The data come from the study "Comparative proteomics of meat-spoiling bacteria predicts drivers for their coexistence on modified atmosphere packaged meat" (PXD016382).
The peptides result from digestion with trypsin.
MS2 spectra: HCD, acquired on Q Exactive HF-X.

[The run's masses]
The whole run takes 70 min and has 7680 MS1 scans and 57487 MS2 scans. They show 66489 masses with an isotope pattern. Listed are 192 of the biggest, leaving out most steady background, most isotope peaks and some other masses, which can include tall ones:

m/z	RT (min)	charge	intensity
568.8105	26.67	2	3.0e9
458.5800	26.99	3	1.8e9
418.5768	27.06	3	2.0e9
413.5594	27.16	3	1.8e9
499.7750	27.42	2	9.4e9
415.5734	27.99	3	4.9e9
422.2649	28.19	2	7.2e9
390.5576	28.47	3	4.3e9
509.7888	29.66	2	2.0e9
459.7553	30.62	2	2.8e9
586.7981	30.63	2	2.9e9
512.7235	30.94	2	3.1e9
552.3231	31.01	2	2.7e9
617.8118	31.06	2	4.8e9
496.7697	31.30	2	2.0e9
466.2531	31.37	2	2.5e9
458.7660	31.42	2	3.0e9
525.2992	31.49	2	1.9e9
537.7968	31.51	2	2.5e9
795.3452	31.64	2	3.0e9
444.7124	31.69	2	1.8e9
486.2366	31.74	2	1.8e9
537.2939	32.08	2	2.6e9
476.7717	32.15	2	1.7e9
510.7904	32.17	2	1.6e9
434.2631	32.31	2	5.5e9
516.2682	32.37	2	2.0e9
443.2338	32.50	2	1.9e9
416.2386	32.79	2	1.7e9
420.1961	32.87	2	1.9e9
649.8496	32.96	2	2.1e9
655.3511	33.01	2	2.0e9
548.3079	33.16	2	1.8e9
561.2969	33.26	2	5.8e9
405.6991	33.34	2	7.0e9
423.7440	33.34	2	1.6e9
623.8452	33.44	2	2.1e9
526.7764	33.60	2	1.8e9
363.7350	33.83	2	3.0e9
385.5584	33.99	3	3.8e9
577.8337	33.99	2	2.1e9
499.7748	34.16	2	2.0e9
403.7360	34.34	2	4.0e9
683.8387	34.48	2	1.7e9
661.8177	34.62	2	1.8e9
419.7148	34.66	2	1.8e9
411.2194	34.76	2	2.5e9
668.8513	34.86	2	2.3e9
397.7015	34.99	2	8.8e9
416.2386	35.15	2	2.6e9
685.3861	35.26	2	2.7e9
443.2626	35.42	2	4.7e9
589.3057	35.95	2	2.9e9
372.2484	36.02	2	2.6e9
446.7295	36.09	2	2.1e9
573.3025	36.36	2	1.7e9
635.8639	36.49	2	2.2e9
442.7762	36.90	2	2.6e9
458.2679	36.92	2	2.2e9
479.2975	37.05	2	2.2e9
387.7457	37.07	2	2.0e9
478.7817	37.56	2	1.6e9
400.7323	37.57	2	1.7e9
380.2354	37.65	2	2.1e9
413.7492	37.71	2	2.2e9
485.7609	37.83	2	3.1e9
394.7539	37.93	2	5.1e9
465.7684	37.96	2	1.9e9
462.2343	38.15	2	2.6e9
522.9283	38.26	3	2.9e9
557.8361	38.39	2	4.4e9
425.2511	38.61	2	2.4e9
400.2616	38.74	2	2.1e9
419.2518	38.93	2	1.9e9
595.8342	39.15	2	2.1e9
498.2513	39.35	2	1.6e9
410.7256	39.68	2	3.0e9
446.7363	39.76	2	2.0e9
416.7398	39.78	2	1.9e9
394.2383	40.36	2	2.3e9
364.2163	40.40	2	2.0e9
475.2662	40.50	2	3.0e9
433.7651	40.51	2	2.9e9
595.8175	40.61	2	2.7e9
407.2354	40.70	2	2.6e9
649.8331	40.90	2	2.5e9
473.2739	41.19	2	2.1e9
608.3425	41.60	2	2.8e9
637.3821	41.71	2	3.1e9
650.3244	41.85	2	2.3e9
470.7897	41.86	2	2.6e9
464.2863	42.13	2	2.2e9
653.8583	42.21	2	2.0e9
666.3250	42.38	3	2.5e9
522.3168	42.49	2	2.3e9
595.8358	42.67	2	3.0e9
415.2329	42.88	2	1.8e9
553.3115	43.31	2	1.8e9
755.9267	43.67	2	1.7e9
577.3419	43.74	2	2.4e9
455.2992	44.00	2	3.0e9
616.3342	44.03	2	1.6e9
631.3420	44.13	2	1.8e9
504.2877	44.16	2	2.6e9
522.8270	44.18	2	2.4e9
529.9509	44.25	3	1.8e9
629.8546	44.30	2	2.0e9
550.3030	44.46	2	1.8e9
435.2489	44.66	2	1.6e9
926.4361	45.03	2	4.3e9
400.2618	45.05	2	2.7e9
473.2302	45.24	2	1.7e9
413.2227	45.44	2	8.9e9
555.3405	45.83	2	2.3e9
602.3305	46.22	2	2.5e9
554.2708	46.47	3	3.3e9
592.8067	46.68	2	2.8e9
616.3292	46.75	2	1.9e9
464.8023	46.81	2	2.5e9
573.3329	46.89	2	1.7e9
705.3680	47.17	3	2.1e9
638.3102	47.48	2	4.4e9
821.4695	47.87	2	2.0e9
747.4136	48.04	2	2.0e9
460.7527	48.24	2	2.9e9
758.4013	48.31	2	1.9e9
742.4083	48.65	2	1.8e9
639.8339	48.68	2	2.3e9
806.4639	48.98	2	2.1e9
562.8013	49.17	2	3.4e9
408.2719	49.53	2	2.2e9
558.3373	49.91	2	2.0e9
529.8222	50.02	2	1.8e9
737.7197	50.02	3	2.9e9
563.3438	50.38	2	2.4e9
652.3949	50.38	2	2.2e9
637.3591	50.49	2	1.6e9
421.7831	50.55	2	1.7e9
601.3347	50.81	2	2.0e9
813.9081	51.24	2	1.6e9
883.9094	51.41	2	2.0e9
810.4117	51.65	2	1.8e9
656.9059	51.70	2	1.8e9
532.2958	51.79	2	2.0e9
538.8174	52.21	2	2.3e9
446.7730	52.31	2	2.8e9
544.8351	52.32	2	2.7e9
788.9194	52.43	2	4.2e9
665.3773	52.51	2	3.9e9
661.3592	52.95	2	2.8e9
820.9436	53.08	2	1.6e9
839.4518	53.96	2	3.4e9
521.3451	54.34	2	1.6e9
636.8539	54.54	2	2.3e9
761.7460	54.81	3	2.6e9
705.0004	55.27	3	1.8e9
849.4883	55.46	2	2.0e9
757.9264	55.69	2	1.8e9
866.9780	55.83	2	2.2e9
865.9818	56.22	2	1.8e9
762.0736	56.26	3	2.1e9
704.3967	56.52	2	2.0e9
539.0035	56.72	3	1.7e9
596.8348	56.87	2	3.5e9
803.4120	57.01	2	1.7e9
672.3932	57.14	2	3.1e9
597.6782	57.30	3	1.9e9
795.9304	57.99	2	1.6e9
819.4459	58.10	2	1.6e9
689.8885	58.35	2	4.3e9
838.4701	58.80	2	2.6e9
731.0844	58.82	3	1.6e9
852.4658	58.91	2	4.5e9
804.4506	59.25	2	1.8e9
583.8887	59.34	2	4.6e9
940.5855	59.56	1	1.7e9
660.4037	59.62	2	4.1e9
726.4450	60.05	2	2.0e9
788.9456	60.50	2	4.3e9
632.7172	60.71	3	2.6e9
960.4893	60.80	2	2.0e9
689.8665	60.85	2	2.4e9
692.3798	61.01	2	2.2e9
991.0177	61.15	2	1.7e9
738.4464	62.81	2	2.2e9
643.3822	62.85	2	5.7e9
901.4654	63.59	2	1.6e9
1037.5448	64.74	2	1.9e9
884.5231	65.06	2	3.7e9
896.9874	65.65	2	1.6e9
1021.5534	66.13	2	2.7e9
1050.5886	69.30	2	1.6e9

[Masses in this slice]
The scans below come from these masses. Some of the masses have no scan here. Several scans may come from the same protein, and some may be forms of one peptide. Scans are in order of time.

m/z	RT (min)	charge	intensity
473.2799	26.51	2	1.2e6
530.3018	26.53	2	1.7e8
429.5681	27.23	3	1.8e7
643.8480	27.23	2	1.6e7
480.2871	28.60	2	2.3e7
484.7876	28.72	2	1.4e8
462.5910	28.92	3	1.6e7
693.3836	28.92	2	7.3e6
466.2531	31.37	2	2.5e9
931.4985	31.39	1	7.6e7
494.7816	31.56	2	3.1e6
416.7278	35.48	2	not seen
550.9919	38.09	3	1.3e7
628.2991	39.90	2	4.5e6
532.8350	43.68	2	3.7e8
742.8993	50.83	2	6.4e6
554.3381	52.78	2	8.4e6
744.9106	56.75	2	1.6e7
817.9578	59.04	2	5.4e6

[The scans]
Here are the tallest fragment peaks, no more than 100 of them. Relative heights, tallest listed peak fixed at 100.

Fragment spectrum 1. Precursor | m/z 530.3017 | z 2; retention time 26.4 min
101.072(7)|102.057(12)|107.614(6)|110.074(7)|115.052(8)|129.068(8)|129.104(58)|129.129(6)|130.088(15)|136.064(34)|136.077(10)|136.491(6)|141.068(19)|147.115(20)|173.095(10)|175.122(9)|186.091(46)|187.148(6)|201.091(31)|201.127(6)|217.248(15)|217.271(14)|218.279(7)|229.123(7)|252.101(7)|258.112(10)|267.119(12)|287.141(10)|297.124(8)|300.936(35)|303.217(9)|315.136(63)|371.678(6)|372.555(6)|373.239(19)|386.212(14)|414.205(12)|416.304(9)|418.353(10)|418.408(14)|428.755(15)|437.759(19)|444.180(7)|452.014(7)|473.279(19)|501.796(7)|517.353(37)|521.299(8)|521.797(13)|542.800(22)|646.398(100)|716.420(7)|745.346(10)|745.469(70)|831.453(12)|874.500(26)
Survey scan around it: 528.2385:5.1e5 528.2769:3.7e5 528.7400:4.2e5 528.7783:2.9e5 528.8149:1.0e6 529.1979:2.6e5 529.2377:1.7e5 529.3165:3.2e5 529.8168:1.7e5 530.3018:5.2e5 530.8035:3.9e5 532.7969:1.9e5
Explained peaks:
ion	m/z
y1+ +K	147.115
y2+ +R	303.217
y3+ +L	416.304
y4+ +T	517.353
y5+ +E	646.398
y6+ +V	745.469
y6++	373.239
y7++ +E	437.759
y8++ +A	473.279
y9++ +G	501.796
b2+ +GG	115.052
b3+ +A	186.091
b4+ +E	315.136
b5+ +V	414.205
y1-H2O+	129.104
y1-NH3+	130.088
y7-H2O++	428.755
b4-H2O+	297.124
a4+	287.141
a5+	386.212
p-H2O++	521.299
internal GA-CO	101.072
internal GA	129.068
internal AE-CO	173.095
internal AE	201.091
internal EV-CO	201.127
internal EV	229.123
internal GAE	258.112
immonium E	102.057
Potential peptides: {"GGAEVETLRK": 0.99}

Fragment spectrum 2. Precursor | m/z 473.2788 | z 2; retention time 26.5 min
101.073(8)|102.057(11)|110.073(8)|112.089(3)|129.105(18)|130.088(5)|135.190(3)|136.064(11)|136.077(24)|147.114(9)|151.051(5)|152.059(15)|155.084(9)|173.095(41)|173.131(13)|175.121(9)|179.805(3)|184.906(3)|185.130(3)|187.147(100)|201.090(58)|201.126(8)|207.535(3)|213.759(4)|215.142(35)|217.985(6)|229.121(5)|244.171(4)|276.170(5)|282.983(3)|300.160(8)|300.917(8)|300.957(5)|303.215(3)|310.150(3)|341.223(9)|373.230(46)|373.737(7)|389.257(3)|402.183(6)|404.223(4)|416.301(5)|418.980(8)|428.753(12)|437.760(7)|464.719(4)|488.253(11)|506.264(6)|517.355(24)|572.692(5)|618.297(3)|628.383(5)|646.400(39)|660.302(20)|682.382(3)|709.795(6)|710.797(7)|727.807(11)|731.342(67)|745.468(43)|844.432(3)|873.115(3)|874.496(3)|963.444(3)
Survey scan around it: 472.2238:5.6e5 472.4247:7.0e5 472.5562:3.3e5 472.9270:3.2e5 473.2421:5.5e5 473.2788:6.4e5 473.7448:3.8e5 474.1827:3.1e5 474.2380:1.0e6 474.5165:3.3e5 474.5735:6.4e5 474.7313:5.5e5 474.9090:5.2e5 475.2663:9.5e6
Relative to scan 1, this peptide measures about 114.05 Da lighter. The two peak together, so the shorter may have broken off the longer in the ion source. The peaks in common include that scan's y1+, y2+, y3+, y4+, y5+, y6+, y6++ and y7++. Moved by the same mass: scan 1's b4+ to 201.090 (b2+ here), b5+ to 300.160 (b3+ here).
Explained peaks:
ion	m/z
y1+ +K	147.114
y2+ +R	303.215
y3+ +L	416.301
y4+ +T	517.355
y5+ +E	646.400
y6+ +V	745.468
y6++	373.230
y7+ +E	874.496
y7++	437.760
b2+ +AE	201.090
b3+ +V	300.160
y1-H2O+	129.105
y1-NH3+	130.088
y5-H2O+	628.383
y7-H2O++	428.753
a2+	173.095
immonium E	102.057
immonium R-NH3	112.089
Potential peptides: {"AEVETLRK": 0.99}

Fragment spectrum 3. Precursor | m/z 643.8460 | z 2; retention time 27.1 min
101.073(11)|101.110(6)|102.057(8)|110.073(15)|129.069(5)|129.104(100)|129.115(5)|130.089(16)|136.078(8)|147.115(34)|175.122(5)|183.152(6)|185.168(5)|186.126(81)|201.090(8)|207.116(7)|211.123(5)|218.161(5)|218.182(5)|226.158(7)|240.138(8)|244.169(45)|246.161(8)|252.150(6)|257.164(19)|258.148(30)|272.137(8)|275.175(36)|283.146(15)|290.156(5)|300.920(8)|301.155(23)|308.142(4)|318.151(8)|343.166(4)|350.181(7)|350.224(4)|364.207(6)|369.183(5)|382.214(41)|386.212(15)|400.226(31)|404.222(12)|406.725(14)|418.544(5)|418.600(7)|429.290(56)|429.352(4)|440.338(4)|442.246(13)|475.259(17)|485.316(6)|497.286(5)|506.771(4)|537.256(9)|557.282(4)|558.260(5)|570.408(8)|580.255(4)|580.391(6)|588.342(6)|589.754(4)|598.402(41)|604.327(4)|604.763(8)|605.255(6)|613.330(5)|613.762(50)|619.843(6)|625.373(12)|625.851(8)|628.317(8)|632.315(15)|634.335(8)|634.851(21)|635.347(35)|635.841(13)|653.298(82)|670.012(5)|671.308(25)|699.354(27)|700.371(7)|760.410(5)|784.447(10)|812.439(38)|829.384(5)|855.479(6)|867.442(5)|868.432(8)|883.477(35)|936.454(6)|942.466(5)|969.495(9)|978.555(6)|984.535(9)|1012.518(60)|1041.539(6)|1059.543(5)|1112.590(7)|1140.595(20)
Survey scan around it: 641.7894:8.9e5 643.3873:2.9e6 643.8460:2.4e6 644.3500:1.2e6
Explained peaks:
ion	m/z
y1+ +K	147.115
y2+ +Q	275.175
y3+ +E	404.222
y4+ +A	475.259
y5+ +L	588.342
y10+	1059.543
b5+	557.282
b6+ +A	628.317
b7+ +A	699.354
b7++	350.181
b8+ +L	812.439
b8++	406.725
b9+ +A	883.477
b9++	442.246
b10+ +E	1012.518
y1-H2O+	129.104
y1-NH3+	130.089
y2-H2O+	257.164
y2-NH3+	258.148
y3-H2O+	386.212
y10-H2O+	1041.539
b2-NH3+	211.123
a8+	784.447
a9+	855.479
internal EAAA	343.166
immonium Q	101.073
immonium K	101.110
immonium E	102.057
immonium R	129.115
Potential peptides: {"AREEAAALAEQK": 0.99}

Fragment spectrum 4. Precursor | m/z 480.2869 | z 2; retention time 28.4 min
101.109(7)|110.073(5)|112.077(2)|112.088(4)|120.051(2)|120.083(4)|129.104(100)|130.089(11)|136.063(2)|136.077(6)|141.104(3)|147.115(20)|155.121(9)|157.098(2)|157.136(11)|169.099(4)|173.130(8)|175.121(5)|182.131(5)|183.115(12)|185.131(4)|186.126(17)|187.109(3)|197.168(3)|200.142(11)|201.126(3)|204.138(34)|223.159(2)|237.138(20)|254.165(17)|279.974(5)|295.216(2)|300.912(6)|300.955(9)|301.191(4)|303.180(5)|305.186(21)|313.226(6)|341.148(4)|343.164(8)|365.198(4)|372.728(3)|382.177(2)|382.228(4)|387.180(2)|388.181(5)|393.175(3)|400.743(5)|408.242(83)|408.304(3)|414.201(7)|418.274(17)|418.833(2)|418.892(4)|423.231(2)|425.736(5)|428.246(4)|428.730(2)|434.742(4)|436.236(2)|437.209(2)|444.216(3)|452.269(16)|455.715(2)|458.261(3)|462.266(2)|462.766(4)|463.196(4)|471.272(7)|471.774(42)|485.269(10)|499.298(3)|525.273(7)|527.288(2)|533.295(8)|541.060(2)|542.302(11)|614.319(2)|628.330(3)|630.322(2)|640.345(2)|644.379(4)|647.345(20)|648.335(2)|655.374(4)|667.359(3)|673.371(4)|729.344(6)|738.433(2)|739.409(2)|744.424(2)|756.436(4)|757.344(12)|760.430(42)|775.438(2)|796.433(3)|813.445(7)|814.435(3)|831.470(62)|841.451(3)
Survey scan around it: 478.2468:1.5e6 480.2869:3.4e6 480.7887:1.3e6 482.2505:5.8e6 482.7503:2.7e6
Explained peaks:
ion	m/z
y1+ +K	147.115
y2+ +G	204.138
y3+ +T	305.186
y4+ +L	418.274
y5+ +D	533.295
y6+ +N	647.345
y7+ +L	760.430
y8+ +A	831.470
b2+ +KA	200.142
b3+ +L	313.226
b5+ +ND	542.302
b7+ +LT	756.436
y1-H2O+	129.104
y1-NH3+	130.089
y2-H2O+	186.126
y2-NH3+	187.109
y4-NH3++	201.126
y6-NH3+	630.322
y8-NH3+	814.435
b2-H2O+	182.131
b2-NH3+	183.115
b3-H2O+	295.216
b5-NH3+	525.273
b7-H2O+	738.433
b7-NH3+	739.409
b8-NH3+	796.433
a1+	101.109
p-NH3++	471.774
internal AL-CO	157.136
internal AL	185.131
internal LND	343.164
internal ALND	414.201
internal NDLT	444.216
Potential peptides: {"KALNDLTGK": 0.99}

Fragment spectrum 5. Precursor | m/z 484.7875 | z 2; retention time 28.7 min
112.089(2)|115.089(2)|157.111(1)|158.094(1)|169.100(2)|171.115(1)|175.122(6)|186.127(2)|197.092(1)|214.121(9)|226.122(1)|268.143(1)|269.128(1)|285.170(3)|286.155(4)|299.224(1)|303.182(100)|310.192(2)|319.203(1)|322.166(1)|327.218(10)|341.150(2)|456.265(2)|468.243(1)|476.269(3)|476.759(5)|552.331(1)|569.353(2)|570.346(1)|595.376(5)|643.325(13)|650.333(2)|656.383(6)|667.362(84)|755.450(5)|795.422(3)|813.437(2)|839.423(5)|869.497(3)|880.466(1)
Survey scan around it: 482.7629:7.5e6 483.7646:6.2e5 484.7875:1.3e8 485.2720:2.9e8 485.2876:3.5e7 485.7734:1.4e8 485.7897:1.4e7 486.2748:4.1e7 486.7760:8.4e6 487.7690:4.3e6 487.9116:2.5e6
Explained peaks:
ion	m/z
y3+ +TAK	319.203
y4+ +H	456.265
y5+ +I	569.353
y6+ +S	656.383
y7+ +V	755.450
y8+ +N	869.497
b2+ +VN	214.121
y5-NH3+	552.331
b2-NH3+	197.092
a2+	186.127
p-NH3++	476.269
Potential peptides: {"VNVSIHTAK": 0.90}

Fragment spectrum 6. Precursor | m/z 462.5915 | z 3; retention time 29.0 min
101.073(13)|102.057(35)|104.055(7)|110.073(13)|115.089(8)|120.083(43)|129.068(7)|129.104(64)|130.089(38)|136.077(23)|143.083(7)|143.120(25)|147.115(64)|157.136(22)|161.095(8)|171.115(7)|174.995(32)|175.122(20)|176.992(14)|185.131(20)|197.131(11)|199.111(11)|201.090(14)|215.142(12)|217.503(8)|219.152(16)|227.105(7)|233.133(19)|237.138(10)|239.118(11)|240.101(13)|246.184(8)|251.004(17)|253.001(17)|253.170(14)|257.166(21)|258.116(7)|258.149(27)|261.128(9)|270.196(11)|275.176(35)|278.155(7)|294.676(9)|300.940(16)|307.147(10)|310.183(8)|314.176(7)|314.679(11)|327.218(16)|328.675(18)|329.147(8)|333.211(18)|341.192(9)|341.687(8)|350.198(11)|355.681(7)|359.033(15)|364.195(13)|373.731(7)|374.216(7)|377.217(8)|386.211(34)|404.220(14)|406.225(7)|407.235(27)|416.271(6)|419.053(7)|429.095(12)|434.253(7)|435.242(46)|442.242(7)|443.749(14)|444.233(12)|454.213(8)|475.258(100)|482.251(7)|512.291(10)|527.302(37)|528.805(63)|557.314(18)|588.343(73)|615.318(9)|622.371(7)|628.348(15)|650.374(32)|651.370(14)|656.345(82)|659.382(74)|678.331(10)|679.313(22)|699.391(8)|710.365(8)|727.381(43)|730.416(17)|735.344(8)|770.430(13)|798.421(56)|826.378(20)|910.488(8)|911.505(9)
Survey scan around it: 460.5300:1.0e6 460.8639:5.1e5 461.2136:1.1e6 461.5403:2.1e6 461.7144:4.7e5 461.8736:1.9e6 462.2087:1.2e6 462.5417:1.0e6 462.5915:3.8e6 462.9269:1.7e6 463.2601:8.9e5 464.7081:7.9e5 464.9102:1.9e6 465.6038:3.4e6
Explained peaks:
ion	m/z
y1+ +K	147.115
y2+ +Q	275.176
y3+ +E	404.220
y4+ +A	475.258
y5+ +L	588.343
y5++	294.676
y6+ +A	659.382
y7+ +A	730.416
b2+ +LR	270.196
b4+ +EQ	527.302
b5+ +E	656.345
b5++	328.675
b6+ +A	727.381
b6++	364.195
b7+ +A	798.421
b8+ +L	911.505
y1-H2O+	129.104
y1-NH3+	130.089
y2-H2O+	257.166
y2-NH3+	258.149
y3-H2O+	386.211
b2-NH3+	253.170
b6-NH3++	355.681
a5+	628.348
a6+	699.391
a7+	770.430
internal LAE	314.176
internal QEA	329.147
immonium Q	101.073
immonium E	102.057
Potential peptides: {"LREQEAALAEQK": 0.99}

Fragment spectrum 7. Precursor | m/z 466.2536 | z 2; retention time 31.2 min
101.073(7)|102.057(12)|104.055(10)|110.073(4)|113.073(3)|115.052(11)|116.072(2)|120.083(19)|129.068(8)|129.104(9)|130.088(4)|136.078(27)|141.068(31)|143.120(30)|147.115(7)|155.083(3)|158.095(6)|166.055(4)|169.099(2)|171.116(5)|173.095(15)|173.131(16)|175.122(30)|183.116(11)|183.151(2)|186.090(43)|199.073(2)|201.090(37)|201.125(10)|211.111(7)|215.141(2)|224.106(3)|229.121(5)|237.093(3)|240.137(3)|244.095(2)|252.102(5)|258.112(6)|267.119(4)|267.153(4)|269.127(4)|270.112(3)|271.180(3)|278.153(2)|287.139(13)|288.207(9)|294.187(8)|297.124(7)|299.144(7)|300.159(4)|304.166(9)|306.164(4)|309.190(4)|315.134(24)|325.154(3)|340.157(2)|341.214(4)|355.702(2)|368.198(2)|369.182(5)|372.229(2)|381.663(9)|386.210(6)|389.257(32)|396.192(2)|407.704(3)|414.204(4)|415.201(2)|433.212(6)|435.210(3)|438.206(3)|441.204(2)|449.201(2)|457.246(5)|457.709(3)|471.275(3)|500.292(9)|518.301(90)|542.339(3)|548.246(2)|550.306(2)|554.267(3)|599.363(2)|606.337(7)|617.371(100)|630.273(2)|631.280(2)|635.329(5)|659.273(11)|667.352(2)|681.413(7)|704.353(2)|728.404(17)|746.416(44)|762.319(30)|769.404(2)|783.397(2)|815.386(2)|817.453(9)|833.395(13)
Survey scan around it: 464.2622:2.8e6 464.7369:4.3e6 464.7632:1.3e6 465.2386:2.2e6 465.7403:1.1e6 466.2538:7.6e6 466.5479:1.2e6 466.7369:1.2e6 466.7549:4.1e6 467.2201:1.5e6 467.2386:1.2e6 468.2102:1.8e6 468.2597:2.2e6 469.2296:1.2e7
Compared with scan 1, the neutral mass is about 128.10 Da lighter. The peaks in common include scan 1's b2+, b3+, b4+ and b5+. Shifted by that mass: that scan's y2+ to 175.122 (y1+ here), y3+ to 288.207 (y2+ here), y4+ to 389.257 (y3+ here), y5+ to 518.301 (y4+ here), y6+ to 617.371 (y5+ here).
Explained peaks:
ion	m/z
y1+ +R	175.122
y2+ +L	288.207
y3+ +T	389.257
y4+ +E	518.301
y5+ +V	617.371
y5++	309.190
y6+ +E	746.416
y7+ +A	817.453
b2+ +GG	115.052
b3+ +A	186.090
b4+ +E	315.134
b5+ +V	414.204
y2-NH3+	271.180
y3-NH3+	372.229
y4-H2O+	500.292
y5-H2O+	599.363
y6-H2O+	728.404
b4-H2O+	297.124
b5-H2O+	396.192
a3+	158.095
a4+	287.139
a5+	386.210
p-H2O++	457.246
internal GA-CO	101.073
internal GA	129.068
internal AE-CO	173.095
internal AE	201.090
internal EV-CO	201.125
internal EV-H2O	211.111
internal TL	215.141
internal EV	229.121
internal GAE	258.112
internal AEV	300.159
immonium E	102.057
Potential peptides: {"GGAEVETLR": 0.99}

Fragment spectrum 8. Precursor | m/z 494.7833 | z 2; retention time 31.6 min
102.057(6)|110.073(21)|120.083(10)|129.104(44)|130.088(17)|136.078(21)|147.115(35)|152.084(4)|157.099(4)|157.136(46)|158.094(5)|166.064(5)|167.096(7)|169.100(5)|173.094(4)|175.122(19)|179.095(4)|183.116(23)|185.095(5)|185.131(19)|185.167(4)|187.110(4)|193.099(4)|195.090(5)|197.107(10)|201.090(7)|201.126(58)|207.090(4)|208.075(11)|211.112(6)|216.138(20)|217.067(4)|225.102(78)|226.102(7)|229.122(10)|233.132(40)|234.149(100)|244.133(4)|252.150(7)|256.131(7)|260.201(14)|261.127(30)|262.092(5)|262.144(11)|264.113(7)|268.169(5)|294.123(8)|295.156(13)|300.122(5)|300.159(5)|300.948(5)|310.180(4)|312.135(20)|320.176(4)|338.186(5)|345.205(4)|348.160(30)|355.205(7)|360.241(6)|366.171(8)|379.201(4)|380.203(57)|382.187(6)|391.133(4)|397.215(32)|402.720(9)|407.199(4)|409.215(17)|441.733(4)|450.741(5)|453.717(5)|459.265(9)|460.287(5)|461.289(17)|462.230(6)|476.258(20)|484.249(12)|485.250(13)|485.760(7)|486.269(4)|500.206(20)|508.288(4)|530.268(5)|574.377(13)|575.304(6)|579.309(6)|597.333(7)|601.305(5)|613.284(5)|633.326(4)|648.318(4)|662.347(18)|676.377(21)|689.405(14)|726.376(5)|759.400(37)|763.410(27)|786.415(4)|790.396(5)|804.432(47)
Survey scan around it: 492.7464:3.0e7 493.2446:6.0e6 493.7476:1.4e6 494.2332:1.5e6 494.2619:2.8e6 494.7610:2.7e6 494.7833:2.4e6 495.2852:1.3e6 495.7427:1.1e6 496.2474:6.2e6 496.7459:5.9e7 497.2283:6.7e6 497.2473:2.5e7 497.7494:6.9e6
Explained peaks:
ion	m/z
y1+ +R	175.122
y3+ +GK	360.241
y4+ +T	461.289
y5+ +L	574.377
y6+ +D	689.405
y6++	345.205
y7+ +N[Deamidated]	804.432
y7++	402.720
y8++ +L	459.265
b2+ +AL	185.131
b3+ +N[Deamidated]	300.159
y1-NH3+	158.094
y7-H2O+	786.415
a2+	157.136
p-NH3++	486.269
Potential peptides: {"ALN[Deamidated]DLTGKR": 0.99}

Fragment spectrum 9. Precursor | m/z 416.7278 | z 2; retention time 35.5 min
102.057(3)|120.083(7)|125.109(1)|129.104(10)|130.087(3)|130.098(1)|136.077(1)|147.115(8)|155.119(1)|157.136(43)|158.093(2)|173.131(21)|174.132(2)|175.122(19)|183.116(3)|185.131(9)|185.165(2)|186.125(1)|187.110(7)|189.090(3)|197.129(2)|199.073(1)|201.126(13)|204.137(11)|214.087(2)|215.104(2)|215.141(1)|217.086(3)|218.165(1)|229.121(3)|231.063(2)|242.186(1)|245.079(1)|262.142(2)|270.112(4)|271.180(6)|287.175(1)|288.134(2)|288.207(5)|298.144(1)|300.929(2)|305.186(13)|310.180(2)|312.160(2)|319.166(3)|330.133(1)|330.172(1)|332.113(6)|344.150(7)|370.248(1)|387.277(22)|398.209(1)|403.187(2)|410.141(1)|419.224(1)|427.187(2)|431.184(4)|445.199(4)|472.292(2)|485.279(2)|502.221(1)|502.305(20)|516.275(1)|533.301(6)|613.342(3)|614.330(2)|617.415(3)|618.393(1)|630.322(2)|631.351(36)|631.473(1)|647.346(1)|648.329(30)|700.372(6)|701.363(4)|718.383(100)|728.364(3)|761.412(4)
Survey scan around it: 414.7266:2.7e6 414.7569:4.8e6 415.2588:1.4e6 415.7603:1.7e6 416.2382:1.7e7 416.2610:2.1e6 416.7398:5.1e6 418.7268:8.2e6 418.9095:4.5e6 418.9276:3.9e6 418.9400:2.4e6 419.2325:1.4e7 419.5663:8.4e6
Against scan 8, this peptide measures about 156.11 Da lighter. Shared peaks include that scan's b2+. Moved by the same mass: that scan's y4+ to 305.186 (y3+ here), y6+ to 533.301 (y5+ here), y7+ to 648.329 (y6+ here).
Explained peaks:
ion	m/z
y1+ +K	147.115
y2+ +G	204.137
y3+ +T	305.186
y5+ +DL	533.301
y6+ +N[Deamidated]	648.329
y7+ +L	761.412
b2+ +AL	185.131
y1-H2O+	129.104
y1-NH3+	130.087
y2-H2O+	186.125
y2-NH3+	187.110
y3-H2O+	287.175
y4-NH3++	201.126
y5-NH3+	516.275
y6-H2O+	630.322
a2+	157.136
internal DLT-H2O	312.160
internal DLT	330.172
internal LN[Deamidated]D	344.150
internal N[Deamidated]DLT	445.199
Potential peptides: {"ALN[Deamidated]DLTGK": 0.99}

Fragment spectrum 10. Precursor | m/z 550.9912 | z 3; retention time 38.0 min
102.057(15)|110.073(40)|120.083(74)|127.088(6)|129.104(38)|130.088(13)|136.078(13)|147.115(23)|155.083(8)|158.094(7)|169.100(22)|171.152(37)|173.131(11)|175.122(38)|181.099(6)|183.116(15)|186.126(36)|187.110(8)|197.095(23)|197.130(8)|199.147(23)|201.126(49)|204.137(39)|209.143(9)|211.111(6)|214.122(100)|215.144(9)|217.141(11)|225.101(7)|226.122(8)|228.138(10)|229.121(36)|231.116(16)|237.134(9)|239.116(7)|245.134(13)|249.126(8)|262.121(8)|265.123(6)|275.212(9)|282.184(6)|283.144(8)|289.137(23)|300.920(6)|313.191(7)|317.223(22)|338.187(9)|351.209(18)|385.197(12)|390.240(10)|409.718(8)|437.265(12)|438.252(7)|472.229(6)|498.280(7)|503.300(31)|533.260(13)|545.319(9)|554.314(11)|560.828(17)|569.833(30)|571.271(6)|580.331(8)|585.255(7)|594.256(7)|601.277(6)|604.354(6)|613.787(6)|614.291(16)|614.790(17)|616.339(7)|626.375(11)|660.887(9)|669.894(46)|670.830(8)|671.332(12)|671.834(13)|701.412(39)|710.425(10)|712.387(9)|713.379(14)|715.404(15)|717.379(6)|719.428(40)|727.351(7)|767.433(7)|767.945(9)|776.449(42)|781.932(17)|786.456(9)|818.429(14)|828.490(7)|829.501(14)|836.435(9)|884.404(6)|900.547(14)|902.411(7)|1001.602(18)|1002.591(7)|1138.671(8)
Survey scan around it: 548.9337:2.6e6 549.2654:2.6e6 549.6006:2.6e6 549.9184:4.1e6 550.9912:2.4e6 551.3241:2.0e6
Explained peaks:
ion	m/z
y1+ +K	147.115
y2+ +G	204.137
y3+ +I	317.223
y6+ +GMV	604.354
y7+ +P	701.412
y7++	351.209
y8+ +K	829.501
y9+ +A	900.547
y10+ +T	1001.602
y11++ +H	569.833
y12++ +I	626.375
y13++ +S	669.894
y14++ +V	719.428
y15++ +N	776.449
b2+ +VN	214.122
b3+ +V	313.191
y1-H2O+	129.104
y1-NH3+	130.088
y2-NH3+	187.110
y11-H2O++	560.828
y13-H2O++	660.887
y14-H2O++	710.425
b2-NH3+	197.095
a2+	186.126
p-NH3+++	545.319
internal SIH	338.187
internal PGMV	385.197
internal HTAK	438.252
internal PGMVI	498.280
immonium H	110.073
Potential peptides: {"VNVSIHTAKPGMVIGK": 0.99}

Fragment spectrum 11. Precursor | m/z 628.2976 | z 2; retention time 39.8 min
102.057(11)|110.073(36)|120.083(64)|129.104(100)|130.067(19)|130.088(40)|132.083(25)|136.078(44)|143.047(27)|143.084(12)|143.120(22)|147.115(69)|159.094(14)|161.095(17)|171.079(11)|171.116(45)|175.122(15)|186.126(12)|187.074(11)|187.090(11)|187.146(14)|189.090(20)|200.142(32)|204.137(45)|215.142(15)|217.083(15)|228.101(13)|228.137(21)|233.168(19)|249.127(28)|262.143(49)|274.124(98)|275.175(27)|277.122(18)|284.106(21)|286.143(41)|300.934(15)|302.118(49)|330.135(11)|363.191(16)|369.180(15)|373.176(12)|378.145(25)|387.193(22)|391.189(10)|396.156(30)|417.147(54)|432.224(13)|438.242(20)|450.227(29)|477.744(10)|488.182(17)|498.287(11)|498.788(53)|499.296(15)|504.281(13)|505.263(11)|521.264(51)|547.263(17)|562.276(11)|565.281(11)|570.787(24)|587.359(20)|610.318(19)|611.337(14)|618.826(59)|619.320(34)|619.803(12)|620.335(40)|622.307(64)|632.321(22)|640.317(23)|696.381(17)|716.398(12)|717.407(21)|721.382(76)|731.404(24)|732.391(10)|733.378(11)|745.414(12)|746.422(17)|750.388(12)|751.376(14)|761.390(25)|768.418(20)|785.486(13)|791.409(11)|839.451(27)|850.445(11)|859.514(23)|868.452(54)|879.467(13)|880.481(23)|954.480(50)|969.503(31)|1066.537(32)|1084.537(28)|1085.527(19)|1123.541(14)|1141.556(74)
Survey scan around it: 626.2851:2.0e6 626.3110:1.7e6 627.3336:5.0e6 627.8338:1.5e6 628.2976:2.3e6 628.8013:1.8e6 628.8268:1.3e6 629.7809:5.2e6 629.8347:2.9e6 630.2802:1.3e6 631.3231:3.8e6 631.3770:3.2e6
Explained peaks:
ion	m/z
y1+ +K	147.115
y2+ +G	204.137
y3+ +A	275.175
y4+ +Y	438.242
y5+ +W[Oxidation]	640.317
y6+ +K	768.418
y7+ +A	839.451
y8+ +D	954.480
y8++	477.744
y9++ +W	570.787
b2+ +DW	302.118
b3+ +D	417.147
b4+ +A	488.182
y1-H2O+	129.104
y1-NH3+	130.088
y2-H2O+	186.126
y9-NH3+	1123.541
y9-NH3++	562.276
b2-H2O+	284.106
a2+	274.124
internal AKW[Oxidation]Y	565.281
immonium Y	136.078
immonium W	159.094
Potential peptides: {"DWDAKW[Oxidation]YAGK": 0.90}

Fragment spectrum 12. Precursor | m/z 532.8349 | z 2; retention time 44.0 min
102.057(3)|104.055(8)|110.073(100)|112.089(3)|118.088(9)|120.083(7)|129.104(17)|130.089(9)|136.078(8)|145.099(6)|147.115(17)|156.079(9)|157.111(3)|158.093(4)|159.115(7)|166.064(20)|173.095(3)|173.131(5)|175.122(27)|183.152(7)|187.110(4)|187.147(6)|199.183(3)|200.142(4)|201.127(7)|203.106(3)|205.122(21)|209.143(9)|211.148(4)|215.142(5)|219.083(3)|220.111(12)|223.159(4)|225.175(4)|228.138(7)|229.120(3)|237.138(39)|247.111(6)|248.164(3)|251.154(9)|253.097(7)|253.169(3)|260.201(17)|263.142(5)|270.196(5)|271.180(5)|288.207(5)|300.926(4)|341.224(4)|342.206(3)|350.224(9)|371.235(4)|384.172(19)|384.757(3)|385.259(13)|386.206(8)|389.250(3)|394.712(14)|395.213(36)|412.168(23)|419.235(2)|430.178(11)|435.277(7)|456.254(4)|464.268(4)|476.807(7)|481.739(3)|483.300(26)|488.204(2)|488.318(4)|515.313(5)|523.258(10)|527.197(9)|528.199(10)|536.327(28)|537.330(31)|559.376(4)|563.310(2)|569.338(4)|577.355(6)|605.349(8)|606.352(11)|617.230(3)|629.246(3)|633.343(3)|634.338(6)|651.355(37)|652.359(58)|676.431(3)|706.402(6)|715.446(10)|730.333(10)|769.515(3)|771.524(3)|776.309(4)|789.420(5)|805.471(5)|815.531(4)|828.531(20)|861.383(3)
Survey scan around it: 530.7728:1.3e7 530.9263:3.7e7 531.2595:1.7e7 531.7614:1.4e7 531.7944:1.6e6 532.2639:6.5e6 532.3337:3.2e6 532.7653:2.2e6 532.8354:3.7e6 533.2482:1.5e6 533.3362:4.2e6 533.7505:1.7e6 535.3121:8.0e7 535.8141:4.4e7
Explained peaks:
ion	m/z
y1+ +K	147.115
y2+ +I	260.201
y4+ +VE	488.318
y6+ +NI	715.446
y7+ +I	828.531
y8++ +H	483.300
b2+ +VH	237.138
b3+ +I	350.224
b4+ +N	464.268
b5+ +I	577.355
b7+ +VE	805.471
y1-H2O+	129.104
y1-NH3+	130.089
y3-H2O+	371.235
a2+	209.143
internal INI	341.224
internal IVE	342.206
internal NIVE	456.254
immonium E	102.057
immonium H	110.073
Potential peptides: {"VHINIVEIK": 0.99}

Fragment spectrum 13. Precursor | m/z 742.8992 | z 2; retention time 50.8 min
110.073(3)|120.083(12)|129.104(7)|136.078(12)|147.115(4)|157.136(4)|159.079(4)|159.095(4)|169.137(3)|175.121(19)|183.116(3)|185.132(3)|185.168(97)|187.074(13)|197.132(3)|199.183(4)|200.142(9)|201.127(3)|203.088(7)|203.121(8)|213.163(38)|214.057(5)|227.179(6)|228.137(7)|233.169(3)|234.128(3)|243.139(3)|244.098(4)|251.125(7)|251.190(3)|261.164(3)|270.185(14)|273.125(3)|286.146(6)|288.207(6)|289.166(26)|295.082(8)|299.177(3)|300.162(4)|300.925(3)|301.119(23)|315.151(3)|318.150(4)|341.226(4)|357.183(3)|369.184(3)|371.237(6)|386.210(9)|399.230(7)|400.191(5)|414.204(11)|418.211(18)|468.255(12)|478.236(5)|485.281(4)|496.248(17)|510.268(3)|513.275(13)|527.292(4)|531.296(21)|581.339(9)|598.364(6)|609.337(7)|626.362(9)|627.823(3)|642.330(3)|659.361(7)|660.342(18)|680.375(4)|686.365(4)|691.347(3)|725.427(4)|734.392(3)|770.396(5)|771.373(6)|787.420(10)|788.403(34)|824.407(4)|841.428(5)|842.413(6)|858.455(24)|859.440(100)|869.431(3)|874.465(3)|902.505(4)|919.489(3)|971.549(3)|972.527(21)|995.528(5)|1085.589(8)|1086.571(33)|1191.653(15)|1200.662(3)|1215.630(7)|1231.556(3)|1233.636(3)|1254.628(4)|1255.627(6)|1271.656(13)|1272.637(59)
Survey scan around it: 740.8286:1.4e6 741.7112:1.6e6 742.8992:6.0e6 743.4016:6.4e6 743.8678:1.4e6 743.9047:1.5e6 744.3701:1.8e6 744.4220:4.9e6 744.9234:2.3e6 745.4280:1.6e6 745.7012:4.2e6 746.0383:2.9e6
Explained peaks:
ion	m/z
y1+ +R	175.121
y2+ +N	289.166
y3+ +E	418.211
y4+ +L	531.296
y5+ +Q[Deamidated]	660.342
y6+ +Q	788.403
y7+ +A	859.440
y8+ +I	972.527
y9+ +N	1086.571
y11+ +GE	1272.637
b2+ +LV	213.163
b3+ +G	270.185
b4+ +E	399.230
b5+ +N	513.275
b6+ +I	626.362
y5-H2O+	642.330
y6-H2O+	770.396
y6-NH3+	771.373
y7-H2O+	841.428
y7-NH3+	842.413
y11-H2O+	1254.628
y11-H2O++	627.823
b5-NH3+	496.248
b6-NH3+	609.337
b7-NH3+	680.375
a2+	185.168
a4+	371.237
a5+	485.281
a6+	598.364
p-NH3++	734.392
internal IA-CO	157.136
internal GE-CO	159.079
internal IA	185.132
internal GE	187.074
internal NI-CO	200.142
internal NI	228.137
internal Q[Deamidated]L	243.139
internal EN	244.098
internal VGE	286.146
internal NIA	299.177
internal GEN	301.119
internal ENI	357.183
internal VGEN	400.191
internal GENI	414.204
Potential peptides: {"LVGENIAQQ[Deamidated]LENR": 0.85, "LVGENIAQ[Deamidated]QLENR": 0.15}
The fragments leave the site open.

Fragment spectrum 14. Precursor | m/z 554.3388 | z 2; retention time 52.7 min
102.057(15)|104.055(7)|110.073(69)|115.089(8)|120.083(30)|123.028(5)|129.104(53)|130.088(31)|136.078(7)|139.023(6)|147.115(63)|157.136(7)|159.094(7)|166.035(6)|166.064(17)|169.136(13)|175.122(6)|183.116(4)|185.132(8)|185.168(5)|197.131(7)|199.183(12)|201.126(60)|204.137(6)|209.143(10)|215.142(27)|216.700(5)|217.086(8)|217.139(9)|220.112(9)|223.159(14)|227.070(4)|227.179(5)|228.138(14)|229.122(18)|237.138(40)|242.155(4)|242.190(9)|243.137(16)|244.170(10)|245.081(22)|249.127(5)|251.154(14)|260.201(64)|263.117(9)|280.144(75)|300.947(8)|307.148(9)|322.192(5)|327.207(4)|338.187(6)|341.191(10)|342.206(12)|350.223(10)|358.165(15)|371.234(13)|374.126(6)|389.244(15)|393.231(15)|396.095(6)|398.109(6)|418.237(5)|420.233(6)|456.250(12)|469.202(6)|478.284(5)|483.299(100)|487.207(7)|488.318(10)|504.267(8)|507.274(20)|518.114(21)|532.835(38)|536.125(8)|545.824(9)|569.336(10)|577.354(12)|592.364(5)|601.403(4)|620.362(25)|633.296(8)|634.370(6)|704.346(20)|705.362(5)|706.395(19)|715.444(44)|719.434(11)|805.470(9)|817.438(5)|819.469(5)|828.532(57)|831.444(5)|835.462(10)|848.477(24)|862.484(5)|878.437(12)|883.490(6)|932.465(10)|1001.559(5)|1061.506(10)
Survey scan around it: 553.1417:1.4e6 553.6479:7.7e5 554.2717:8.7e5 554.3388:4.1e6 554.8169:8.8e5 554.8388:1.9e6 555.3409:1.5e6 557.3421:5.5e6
Against scan 12, this peptide measures about 43.01 Da heavier. Shared peaks include scan 12's y1+, y2+, y4+, y6+, y7+ and y8++. Shifted by that mass: that scan's b2+ to 280.144, b3+ to 393.231, b4+ to 507.274, b5+ to 620.362, b7+ to 848.477.
Explained peaks:
ion	m/z
y1+ +K	147.115
y2+ +I	260.201
y3+ +E	389.244
y4+ +V	488.318
y5+ +I	601.403
y6+ +N	715.444
y7+ +I	828.532
y8++ +H	483.299
b2+ +[Carbamyl]-VH	280.144
b3+ +I	393.231
b4+ +N	507.274
b5+ +I	620.362
b6+ +V	719.434
b7+ +E	848.477
y1-H2O+	129.104
y1-NH3+	130.088
y2-H2O+	242.190
y3-H2O+	371.234
b7-NH3+	831.444
a1+	115.089
a5+	592.364
p-NH3++	545.824
internal VE-CO	201.126
internal EI-CO	215.142
internal HI-CO	223.159
internal IN	228.138
internal VE	229.122
internal EI	243.137
internal HI	251.154
internal NIV	327.207
internal IVE	342.206
internal NIVE	456.250
internal HINI	478.284
immonium E	102.057
immonium H	110.073
Potential peptides: {"[Carbamyl]-VHINIVEIK": 0.90}

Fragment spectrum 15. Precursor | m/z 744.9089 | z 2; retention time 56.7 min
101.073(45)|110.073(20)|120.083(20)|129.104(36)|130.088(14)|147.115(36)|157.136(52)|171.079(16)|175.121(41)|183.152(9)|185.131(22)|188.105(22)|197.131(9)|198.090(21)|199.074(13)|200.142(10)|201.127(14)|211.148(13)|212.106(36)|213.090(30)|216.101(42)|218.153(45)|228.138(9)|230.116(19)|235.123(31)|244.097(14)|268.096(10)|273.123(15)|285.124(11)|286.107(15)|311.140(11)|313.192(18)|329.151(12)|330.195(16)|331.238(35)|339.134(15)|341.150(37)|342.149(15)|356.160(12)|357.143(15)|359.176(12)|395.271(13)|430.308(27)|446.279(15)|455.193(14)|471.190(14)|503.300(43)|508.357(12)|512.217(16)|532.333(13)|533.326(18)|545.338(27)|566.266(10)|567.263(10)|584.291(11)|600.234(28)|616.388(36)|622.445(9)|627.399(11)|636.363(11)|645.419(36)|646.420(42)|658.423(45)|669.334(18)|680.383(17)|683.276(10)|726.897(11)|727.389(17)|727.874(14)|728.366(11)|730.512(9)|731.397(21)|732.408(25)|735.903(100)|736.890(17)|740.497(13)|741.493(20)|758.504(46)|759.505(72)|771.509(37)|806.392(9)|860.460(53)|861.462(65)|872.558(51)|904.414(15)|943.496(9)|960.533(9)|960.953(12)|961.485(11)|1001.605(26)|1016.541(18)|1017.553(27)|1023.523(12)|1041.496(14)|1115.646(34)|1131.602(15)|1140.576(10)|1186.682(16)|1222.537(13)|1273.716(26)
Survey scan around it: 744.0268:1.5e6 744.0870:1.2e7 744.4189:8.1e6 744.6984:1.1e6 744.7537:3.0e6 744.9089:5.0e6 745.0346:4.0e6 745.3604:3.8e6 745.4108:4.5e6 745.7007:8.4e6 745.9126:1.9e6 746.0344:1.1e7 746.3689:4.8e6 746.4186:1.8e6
Explained peaks:
ion	m/z
y1+ +K	147.115
y2+ +A	218.153
y3+ +L	331.238
y4+ +V	430.308
y5+ +D	545.338
y6+ +L	658.423
y7+ +I	771.509
y8+ +T	872.558
y9+ +E	1001.605
y10+ +N	1115.646
y11+ +A	1186.682
y12+ +S	1273.716
b2+ +QS	216.101
y1-H2O+	129.104
y1-NH3+	130.088
y2-H2O+	200.142
y2-NH3+	201.127
b2-H2O+	198.090
b2-NH3+	199.074
b3-H2O+	285.124
b3-NH3+	286.107
b4-H2O+	356.160
b4-NH3+	357.143
b5-NH3+	471.190
b6-NH3+	600.234
b10-H2O+	1041.496
b11-H2O+	1140.576
a1+	101.073
a2+	188.105
p-H2O++	735.903
internal SAN	273.123
Potential peptides: {"QSSANETILDVLAK": 0.99}

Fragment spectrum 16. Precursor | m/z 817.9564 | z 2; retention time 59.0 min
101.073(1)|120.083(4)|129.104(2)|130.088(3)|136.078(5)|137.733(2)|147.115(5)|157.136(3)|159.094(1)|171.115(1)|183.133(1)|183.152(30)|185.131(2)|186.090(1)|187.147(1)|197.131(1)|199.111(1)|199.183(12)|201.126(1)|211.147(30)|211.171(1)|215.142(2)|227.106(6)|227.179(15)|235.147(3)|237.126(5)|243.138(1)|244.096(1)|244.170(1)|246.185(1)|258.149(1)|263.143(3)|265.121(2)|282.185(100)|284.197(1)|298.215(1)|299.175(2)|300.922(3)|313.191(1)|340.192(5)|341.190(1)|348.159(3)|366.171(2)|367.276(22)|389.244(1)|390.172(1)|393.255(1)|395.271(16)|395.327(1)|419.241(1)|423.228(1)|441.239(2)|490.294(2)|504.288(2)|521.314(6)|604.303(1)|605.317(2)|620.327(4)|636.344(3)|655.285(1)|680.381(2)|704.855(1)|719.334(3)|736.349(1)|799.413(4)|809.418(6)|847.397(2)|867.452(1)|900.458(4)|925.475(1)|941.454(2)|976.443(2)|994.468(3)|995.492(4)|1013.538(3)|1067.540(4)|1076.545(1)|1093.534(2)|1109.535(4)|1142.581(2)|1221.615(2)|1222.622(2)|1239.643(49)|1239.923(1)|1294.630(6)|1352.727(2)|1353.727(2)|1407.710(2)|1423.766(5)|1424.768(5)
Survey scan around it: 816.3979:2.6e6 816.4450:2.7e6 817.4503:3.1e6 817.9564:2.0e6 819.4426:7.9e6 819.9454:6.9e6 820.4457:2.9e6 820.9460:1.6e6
Explained peaks:
ion	m/z
y1+ +K	147.115
y3+ +LE	389.244
y4+ +T	490.294
y5+ +D	605.317
y7+ +GF	809.418
y8+ +W	995.492
y9+ +N	1109.535
y11+ +GQ	1294.630
y12+ +I	1407.710
b2+ +LL	227.179
y1-H2O+	129.104
y1-NH3+	130.088
y2-H2O+	258.149
a2+	199.183
immonium Q	101.073
immonium F	120.083
immonium W	159.094
Potential peptides: {"LLIGQNWGFDTLEK at M+1": 0.90}

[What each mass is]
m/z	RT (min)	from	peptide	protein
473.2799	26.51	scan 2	AEVETLRK	rpsC
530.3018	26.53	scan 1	GGAEVETLRK	rpsC
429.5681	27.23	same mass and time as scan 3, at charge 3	AREEAAALAEQK	MapZ extracellular domain-containing protein (A0A2X0QWI5)
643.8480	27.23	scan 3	AREEAAALAEQK	MapZ extracellular domain-containing protein (A0A2X0QWI5)
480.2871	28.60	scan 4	KALNDLTGK	rpsC
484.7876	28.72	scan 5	VNVSIHTAK	rpsC
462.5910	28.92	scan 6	LREQEAALAEQK	MapZ extracellular domain-containing protein (A0A2X0QWI5)
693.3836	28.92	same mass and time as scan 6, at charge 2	LREQEAALAEQK	MapZ extracellular domain-containing protein (A0A2X0QWI5)
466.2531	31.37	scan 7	GGAEVETLR	rpsC
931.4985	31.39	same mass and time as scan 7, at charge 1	GGAEVETLR	rpsC
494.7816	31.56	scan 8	ALN[Deamidated]DLTGKR	rpsC
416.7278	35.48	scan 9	ALN[Deamidated]DLTGK	rpsC
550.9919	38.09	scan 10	VNVSIHTAKPGMVIGK	rpsC
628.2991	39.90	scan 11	DWDAKW[Oxidation]YAGK	rpsC
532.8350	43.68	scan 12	VHINIVEIK	rpsC
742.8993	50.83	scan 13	LVGENIAQQ[Deamidated]LENR (site uncertain)	rpsC
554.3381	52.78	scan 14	[Carbamyl]-VHINIVEIK	rpsC
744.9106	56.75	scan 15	QSSANETILDVLAK	MapZ extracellular domain-containing protein (A0A2X0QWI5)
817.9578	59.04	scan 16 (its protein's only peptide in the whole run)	LLIGQNWGFDTLEK at M+1	Glycoside-hydrolase family GH114 TIM-barrel domain-containing protein (A0A291BV29) (rests on one peptide)

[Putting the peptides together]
- Scans 1, 2, 4, 5, 7, 8, 9, 10, 11, 12, 13 and 14: 11 peptides of Small ribosomal subunit protein uS3 (rpsC, A0A1D2KUI7). These scans cover residues 17-26, 63-106 and 114-126 of its 220 residues.
- Scans 3, 6 and 15: 3 peptides of MapZ extracellular domain-containing protein (BTBSAS_10020, A0A2X0QWI5). These scans cover residues 192-205 and 266-289 of its 380 residues.